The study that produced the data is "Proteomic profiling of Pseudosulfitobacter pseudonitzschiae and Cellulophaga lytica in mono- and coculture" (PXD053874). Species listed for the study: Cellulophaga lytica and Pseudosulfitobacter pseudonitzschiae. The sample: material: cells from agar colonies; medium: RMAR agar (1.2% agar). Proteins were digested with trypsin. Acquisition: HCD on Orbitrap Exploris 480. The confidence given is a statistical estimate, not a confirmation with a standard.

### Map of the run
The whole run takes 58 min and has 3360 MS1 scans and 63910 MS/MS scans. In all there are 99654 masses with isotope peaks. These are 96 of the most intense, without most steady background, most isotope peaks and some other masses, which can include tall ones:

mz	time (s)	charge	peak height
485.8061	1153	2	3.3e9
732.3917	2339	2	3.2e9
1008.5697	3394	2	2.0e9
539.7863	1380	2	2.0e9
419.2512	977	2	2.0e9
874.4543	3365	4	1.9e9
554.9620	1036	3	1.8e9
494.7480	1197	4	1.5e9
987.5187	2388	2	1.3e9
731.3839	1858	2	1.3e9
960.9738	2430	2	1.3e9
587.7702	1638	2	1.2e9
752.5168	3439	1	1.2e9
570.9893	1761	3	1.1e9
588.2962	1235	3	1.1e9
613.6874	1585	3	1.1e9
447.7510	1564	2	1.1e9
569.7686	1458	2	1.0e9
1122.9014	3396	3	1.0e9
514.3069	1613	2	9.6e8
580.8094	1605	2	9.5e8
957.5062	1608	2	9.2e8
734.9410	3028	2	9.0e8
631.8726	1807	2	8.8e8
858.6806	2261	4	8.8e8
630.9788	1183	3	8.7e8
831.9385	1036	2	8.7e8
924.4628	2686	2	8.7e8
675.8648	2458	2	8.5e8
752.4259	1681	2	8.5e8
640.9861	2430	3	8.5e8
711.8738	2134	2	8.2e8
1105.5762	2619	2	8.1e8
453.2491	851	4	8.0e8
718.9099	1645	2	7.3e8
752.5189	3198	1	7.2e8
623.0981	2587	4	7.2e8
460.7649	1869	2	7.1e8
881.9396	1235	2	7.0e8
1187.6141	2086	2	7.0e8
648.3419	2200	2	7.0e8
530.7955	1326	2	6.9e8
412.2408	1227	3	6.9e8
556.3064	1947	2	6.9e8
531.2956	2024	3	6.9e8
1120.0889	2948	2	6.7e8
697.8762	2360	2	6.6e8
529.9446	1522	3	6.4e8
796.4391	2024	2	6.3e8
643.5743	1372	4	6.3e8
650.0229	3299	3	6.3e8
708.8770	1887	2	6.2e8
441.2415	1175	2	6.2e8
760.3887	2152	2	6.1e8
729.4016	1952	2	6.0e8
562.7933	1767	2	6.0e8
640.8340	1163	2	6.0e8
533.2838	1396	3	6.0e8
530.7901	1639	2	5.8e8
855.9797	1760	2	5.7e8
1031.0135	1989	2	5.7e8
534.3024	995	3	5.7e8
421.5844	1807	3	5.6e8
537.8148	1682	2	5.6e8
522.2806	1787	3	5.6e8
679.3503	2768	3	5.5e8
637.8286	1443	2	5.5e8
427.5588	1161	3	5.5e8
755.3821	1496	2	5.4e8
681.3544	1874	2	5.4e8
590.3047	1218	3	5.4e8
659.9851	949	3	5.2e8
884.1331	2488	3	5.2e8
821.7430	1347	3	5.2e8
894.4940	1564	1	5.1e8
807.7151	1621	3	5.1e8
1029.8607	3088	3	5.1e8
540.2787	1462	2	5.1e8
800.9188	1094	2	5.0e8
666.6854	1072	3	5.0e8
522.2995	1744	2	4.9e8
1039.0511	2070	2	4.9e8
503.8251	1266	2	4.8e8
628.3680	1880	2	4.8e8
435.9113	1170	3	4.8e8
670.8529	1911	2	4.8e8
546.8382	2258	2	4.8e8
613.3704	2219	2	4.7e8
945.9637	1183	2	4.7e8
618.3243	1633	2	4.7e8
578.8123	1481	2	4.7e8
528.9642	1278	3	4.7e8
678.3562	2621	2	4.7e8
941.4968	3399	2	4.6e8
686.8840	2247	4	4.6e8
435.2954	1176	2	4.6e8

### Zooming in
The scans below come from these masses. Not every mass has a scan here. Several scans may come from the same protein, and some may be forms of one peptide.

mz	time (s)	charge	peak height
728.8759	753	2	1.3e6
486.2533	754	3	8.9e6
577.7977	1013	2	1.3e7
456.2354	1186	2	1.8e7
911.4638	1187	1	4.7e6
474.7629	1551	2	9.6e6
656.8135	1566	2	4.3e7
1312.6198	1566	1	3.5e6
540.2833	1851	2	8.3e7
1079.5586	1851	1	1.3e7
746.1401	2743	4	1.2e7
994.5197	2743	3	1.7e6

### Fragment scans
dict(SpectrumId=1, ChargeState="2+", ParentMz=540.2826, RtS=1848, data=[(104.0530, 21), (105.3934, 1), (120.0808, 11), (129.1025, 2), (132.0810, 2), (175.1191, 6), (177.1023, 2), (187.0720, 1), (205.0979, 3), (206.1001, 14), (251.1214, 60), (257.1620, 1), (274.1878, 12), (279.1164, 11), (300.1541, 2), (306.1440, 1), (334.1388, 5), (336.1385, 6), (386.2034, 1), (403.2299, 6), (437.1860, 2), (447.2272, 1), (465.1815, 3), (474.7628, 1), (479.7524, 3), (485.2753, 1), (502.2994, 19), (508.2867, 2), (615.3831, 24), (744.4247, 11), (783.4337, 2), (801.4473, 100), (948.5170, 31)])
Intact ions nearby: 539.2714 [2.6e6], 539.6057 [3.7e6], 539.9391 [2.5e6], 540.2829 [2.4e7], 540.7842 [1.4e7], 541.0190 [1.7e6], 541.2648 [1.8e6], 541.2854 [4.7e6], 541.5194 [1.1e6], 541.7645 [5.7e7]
Candidates:
1) MFGEIVEVR 0.99
Protein: Phosphoserine aminotransferase (serC, F0RCS5)
Peak identities: [(175.12, "y_1"), (274.19, "y_2"), (403.23, "y_3"), (502.30, "y_4"), (615.38, "y_5"), (744.42, "y_6"), (801.45, "y_7"), (948.52, "y_8"), (474.76, "y_8^2"), (279.12, "b_2"), (336.14, "b_3"), (465.18, "b_4"), (257.16, "y_2-17"), (386.20, "y_3-17"), (485.28, "y_4-17"), (783.43, "y_7-18"), (251.12, "a_2"), (437.19, "a_4"), (177.10, "FG-28 internal"), (187.07, "GE internal"), (205.10, "FG internal"), (300.15, "GEI internal"), (334.14, "FGE internal"), (447.23, "FGEI internal"), (104.05, "imm(M)"), (120.08, "imm(F)")]

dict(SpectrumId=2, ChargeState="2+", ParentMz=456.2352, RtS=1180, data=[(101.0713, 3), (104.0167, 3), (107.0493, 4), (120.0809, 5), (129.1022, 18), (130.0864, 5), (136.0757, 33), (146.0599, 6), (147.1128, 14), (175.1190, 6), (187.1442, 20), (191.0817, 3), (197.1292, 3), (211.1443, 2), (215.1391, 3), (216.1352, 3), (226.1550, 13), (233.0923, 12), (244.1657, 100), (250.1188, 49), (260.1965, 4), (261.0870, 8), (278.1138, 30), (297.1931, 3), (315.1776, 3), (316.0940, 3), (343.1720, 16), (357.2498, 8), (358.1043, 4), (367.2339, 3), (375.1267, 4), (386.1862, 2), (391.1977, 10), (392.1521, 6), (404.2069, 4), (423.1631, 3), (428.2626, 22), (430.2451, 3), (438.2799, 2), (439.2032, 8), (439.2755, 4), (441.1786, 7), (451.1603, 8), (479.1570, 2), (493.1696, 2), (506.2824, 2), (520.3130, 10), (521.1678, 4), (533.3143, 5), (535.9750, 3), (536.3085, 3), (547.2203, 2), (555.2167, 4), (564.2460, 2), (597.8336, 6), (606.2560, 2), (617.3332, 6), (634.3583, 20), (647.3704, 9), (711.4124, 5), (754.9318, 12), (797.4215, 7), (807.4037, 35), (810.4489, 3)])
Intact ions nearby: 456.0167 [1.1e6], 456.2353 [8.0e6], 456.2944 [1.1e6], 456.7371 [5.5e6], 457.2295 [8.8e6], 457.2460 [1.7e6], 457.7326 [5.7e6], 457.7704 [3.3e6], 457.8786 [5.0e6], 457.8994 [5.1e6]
Candidates:
1) NYNYIPK 0.99
Protein: Phosphoserine aminotransferase (serC, F0RCS5)
Peak identities: [(147.11, "y_1"), (244.17, "y_2"), (357.25, "y_3"), (520.31, "y_4"), (634.36, "y_5"), (797.42, "y_6"), (278.11, "b_2"), (392.15, "b_3"), (555.22, "b_4"), (129.10, "y_1-18"), (130.09, "y_1-17"), (226.16, "y_2-18"), (617.33, "y_5-17"), (261.09, "b_2-17"), (375.13, "b_3-17"), (250.12, "a_2"), (211.14, "IP internal"), (391.20, "NYI internal"), (441.18, "YNY internal"), (136.08, "imm(Y)")]

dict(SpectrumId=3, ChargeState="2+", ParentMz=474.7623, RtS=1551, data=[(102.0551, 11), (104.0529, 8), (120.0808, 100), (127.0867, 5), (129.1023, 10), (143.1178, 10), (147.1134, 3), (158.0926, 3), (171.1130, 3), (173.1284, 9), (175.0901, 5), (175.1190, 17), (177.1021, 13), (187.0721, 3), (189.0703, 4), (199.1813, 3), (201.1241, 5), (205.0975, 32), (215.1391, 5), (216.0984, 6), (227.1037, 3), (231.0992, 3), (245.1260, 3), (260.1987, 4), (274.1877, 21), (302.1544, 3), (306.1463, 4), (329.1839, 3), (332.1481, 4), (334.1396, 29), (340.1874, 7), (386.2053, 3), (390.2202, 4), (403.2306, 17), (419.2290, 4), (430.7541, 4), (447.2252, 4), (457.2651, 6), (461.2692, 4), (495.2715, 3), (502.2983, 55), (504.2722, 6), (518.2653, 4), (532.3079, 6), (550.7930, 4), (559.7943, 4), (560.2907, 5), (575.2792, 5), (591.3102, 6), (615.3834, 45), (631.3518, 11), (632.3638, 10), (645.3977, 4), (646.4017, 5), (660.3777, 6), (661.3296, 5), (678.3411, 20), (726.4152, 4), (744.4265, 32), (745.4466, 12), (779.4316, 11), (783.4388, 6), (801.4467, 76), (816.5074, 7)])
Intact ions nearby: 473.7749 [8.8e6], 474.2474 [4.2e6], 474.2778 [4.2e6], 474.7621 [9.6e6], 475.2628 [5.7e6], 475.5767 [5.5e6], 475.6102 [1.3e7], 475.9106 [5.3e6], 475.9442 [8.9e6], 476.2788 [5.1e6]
Relative to scan 1, this peptide measures about 131.04 Da lighter. The peaks in common include that scan's y_1, y_2, y_3, y_4, y_5, y_6 and y_7. Shifted by that mass: that scan's b_3 to 205.10 (b_2 here), b_4 to 334.14 (b_3 here).
Candidates:
1) FGEIVEVR 0.99
Protein: Phosphoserine aminotransferase (serC, F0RCS5)
Peak identities: [(175.12, "y_1"), (274.19, "y_2"), (403.23, "y_3"), (502.30, "y_4"), (615.38, "y_5"), (744.43, "y_6"), (801.45, "y_7"), (205.10, "b_2"), (334.14, "b_3"), (447.23, "b_4"), (158.09, "y_1-17"), (386.21, "y_3-17"), (726.42, "y_6-18"), (783.44, "y_7-18"), (177.10, "a_2"), (306.15, "a_3"), (419.23, "a_4"), (187.07, "GE internal"), (102.06, "imm(E)"), (120.08, "imm(F)")]

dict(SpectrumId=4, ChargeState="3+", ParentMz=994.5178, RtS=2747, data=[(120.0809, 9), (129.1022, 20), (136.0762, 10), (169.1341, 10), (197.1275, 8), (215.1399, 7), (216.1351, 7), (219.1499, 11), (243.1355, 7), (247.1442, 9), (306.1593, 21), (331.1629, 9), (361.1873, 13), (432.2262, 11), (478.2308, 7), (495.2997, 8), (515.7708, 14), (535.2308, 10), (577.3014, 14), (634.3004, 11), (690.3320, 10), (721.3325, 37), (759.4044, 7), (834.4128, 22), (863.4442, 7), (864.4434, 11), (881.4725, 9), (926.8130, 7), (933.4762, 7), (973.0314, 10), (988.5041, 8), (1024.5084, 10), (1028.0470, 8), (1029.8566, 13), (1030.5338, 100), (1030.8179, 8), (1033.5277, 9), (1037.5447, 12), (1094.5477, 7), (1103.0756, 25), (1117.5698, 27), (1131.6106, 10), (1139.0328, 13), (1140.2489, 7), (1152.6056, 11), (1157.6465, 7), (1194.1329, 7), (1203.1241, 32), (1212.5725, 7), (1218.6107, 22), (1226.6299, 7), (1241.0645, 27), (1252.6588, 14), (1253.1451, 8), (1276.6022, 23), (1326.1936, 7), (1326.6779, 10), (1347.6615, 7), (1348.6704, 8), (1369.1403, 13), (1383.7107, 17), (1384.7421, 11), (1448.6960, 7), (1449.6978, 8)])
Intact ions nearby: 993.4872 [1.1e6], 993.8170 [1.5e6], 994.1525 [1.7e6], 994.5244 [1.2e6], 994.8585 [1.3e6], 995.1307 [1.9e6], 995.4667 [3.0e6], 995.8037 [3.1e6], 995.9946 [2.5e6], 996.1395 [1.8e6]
Candidates:
1) SKDFVTVMETAQSLALEHLGLTDKGYK 0.90
Protein: Phosphoserine aminotransferase (serC, F0RCS5)
Peak identities: [(495.30, "y_4"), (881.47, "y_8"), (1131.61, "y_10"), (973.03, "y_18^2"), (1037.54, "y_19^2"), (1103.08, "y_20^2"), (1152.61, "y_21^2"), (1203.12, "y_22^2"), (1252.66, "y_23^2"), (1326.19, "y_24^2"), (1383.71, "y_25^2"), (216.14, "b_2"), (331.16, "b_3"), (478.23, "b_4"), (577.30, "b_5"), (129.10, "y_1-18"), (864.44, "y_8-17"), (1094.55, "y_20-17^2"), (1194.13, "y_22-18^2"), (759.40, "b_7-18"), (988.50, "parent-18^3"), (120.08, "imm(F)"), (136.08, "imm(Y)")]

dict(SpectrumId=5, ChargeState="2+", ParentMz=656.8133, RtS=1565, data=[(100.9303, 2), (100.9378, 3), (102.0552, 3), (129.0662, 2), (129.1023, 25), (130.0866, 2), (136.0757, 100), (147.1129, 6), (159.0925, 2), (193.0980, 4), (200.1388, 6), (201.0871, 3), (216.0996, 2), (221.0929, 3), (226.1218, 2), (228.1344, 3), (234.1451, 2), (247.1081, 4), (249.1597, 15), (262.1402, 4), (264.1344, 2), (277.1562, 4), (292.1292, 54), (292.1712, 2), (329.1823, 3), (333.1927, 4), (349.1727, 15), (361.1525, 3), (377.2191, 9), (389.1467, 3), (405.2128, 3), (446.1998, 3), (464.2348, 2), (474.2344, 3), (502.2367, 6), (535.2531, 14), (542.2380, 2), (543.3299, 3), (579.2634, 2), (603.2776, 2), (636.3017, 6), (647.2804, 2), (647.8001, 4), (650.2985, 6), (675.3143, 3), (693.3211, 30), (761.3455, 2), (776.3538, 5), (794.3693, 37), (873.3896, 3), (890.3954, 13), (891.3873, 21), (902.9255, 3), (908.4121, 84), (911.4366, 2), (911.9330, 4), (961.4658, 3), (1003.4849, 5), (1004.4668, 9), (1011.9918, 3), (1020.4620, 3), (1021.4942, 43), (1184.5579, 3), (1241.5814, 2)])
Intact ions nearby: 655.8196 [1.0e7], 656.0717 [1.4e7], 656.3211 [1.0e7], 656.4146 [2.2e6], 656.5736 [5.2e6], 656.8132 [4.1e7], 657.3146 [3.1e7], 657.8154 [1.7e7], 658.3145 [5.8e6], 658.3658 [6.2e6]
Candidates:
1) AGYLNTGTWSDK 0.99
Protein: Phosphoserine aminotransferase (serC, F0RCS5)
Peak identities: [(147.11, "y_1"), (262.14, "y_2"), (349.17, "y_3"), (535.25, "y_4"), (636.30, "y_5"), (693.32, "y_6"), (794.37, "y_7"), (908.41, "y_8"), (1021.49, "y_9"), (1184.56, "y_10"), (1241.58, "y_11"), (129.07, "b_2"), (292.13, "b_3"), (405.21, "b_4"), (129.10, "y_1-18"), (130.09, "y_1-17"), (675.31, "y_6-18"), (776.35, "y_7-18"), (890.40, "y_8-18"), (891.39, "y_8-17"), (446.20, "y_8-17^2"), (1003.48, "y_9-18"), (1004.47, "y_9-17"), (603.28, "b_6-17"), (761.35, "b_8-17"), (264.13, "a_3"), (377.22, "a_4"), (193.10, "GY-28 internal"), (200.14, "LN-28 internal"), (216.10, "NT internal"), (221.09, "GY internal"), (228.13, "LN internal"), (249.16, "YL-28 internal"), (277.16, "YL internal"), (329.18, "LNT internal"), (389.15, "WSD internal"), (136.08, "imm(Y)"), (159.09, "imm(W)")]

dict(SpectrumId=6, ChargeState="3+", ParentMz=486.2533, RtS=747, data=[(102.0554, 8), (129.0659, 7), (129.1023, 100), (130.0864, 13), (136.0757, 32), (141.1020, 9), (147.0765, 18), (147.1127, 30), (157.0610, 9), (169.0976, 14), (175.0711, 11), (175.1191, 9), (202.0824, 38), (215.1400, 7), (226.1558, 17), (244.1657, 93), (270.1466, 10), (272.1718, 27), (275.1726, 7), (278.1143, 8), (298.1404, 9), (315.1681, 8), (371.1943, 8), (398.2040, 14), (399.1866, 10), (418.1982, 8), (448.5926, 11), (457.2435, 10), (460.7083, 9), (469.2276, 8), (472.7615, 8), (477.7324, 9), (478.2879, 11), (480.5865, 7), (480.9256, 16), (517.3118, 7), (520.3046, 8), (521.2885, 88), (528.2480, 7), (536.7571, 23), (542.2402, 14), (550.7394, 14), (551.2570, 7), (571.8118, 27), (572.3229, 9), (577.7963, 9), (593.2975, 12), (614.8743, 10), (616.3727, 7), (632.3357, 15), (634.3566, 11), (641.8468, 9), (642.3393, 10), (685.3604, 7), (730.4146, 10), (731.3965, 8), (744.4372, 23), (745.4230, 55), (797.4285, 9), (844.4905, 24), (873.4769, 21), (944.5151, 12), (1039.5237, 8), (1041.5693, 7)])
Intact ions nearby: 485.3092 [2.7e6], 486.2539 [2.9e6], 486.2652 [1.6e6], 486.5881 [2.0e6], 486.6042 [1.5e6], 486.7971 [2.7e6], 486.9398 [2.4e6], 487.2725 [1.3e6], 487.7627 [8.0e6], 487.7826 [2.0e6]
Compared with scan 2, this peptide measures about 545.28 Da heavier. Recurring here: that scan's y_1, y_2, y_5 and y_6.
Candidates:
1) SSKDKNYNYIPK 0.99
Protein: Phosphoserine aminotransferase (serC, F0RCS5)
Peak identities: [(147.11, "y_1"), (244.17, "y_2"), (634.36, "y_5"), (797.43, "y_6"), (577.80, "y_9^2"), (641.85, "y_10^2"), (685.36, "y_11^2"), (457.24, "y_11^3"), (175.07, "b_2"), (418.20, "b_4"), (469.23, "b_8^2"), (129.10, "y_1-18"), (130.09, "y_1-17"), (226.16, "y_2-18"), (157.06, "b_2-18"), (460.71, "b_8-17^2"), (542.24, "b_9-17^2"), (147.08, "a_2"), (275.17, "a_3"), (136.08, "imm(Y)")]

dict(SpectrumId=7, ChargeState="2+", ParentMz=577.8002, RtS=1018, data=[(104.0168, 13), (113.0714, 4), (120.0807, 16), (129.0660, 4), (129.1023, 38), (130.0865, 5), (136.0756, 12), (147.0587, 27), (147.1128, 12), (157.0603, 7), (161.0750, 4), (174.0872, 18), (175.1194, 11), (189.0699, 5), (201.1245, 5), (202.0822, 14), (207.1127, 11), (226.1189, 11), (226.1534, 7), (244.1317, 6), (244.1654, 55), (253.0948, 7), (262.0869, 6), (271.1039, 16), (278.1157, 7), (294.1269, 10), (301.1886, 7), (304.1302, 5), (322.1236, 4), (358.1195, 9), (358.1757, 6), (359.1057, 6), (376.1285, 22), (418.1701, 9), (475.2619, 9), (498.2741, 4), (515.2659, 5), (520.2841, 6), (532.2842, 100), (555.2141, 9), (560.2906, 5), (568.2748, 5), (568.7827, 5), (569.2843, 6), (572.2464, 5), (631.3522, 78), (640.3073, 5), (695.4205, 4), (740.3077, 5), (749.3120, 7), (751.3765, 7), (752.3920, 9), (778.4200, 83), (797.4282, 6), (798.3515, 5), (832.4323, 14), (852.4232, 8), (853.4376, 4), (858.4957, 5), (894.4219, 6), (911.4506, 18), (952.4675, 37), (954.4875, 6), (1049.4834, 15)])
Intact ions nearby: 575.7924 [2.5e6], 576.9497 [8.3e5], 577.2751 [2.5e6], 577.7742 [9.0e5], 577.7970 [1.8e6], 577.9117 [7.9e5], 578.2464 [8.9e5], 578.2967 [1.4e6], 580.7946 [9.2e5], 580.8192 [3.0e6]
Relative to scan 2, the neutral mass is about 243.13 Da heavier. Shared peaks include that scan's y_1, y_2 and y_6. Moved by the same mass: scan 2's b_4 to 798.35 (b_6 here).
Candidates:
1) DKNYNYIPK 0.90
Protein: Phosphoserine aminotransferase (serC, F0RCS5)
Peak identities: [(147.11, "y_1"), (244.17, "y_2"), (797.43, "y_6"), (911.45, "y_7"), (520.28, "y_8^2"), (244.13, "b_2"), (358.18, "b_3"), (798.35, "b_6"), (129.10, "y_1-18"), (130.09, "y_1-17"), (894.42, "y_7-17"), (226.12, "b_2-18"), (568.78, "parent-18^2"), (569.28, "parent-17^2"), (136.08, "imm(Y)")]

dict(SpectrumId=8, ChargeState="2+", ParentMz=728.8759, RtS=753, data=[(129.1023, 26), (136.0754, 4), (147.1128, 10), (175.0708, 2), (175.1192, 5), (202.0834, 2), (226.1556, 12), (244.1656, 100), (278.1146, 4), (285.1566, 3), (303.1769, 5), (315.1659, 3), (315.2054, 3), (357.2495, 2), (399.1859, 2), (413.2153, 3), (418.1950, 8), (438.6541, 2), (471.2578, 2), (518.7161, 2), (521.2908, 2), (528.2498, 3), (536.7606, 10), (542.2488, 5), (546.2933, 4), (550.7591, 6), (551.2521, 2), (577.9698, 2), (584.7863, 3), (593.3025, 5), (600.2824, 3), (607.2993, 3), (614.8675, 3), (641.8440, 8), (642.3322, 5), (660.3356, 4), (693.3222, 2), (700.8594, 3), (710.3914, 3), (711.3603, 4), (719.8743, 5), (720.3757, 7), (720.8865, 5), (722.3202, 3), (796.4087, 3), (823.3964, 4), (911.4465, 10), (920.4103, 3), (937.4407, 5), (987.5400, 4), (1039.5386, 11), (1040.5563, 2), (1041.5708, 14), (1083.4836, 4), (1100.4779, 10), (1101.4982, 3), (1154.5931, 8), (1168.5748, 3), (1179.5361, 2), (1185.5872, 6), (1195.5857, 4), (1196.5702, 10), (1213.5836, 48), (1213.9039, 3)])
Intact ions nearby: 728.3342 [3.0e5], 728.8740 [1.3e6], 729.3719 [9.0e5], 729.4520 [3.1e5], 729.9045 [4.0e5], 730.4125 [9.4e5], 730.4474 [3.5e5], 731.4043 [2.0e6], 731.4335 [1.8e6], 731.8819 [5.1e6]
The same neutral mass as scan 6, in a different charge state and at about the same time. Recurring here: that scan's b_2, b_4, y_1, y_2 and y_10^2.
Candidates:
1) SSKDKNYNYIPK 0.99
Protein: Phosphoserine aminotransferase (serC, F0RCS5)
Peak identities: [(147.11, "y_1"), (244.17, "y_2"), (357.25, "y_3"), (911.45, "y_7"), (1039.54, "y_8"), (1154.59, "y_9"), (641.84, "y_10^2"), (175.07, "b_2"), (418.20, "b_4"), (546.29, "b_5"), (660.34, "b_6"), (823.40, "b_7"), (937.44, "b_8"), (550.76, "b_9^2"), (1213.58, "b_10"), (607.30, "b_10^2"), (129.10, "y_1-18"), (226.16, "y_2-18"), (285.16, "b_3-18"), (642.33, "b_6-18"), (920.41, "b_8-17"), (1083.48, "b_9-17"), (542.25, "b_9-17^2"), (1195.59, "b_10-18"), (1196.57, "b_10-17"), (1185.59, "a_10"), (719.87, "parent-18^2"), (720.38, "parent-17^2"), (278.11, "NY internal"), (136.08, "imm(Y)")]

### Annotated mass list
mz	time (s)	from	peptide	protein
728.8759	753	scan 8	SSKDKNYNYIPK	serC
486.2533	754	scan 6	SSKDKNYNYIPK	serC
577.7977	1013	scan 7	DKNYNYIPK	serC
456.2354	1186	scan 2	NYNYIPK	serC
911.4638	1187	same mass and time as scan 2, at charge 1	NYNYIPK	serC
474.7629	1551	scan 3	FGEIVEVR	serC
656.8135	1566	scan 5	AGYLNTGTWSDK	serC
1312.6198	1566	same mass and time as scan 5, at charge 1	AGYLNTGTWSDK	serC
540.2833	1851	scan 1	MFGEIVEVR	serC
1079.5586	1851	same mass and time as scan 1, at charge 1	MFGEIVEVR	serC
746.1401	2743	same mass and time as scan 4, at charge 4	SKDFVTVMETAQSLALEHLGLTDKGYK	serC
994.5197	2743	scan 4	SKDFVTVMETAQSLALEHLGLTDKGYK	serC

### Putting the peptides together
- Scans 1, 2, 3, 4, 5, 6, 7 and 8: 7 peptides of Phosphoserine aminotransferase (serC, F0RCS5). These scans cover residues 42-68, 92-103 and 110-130 of its 354 residues.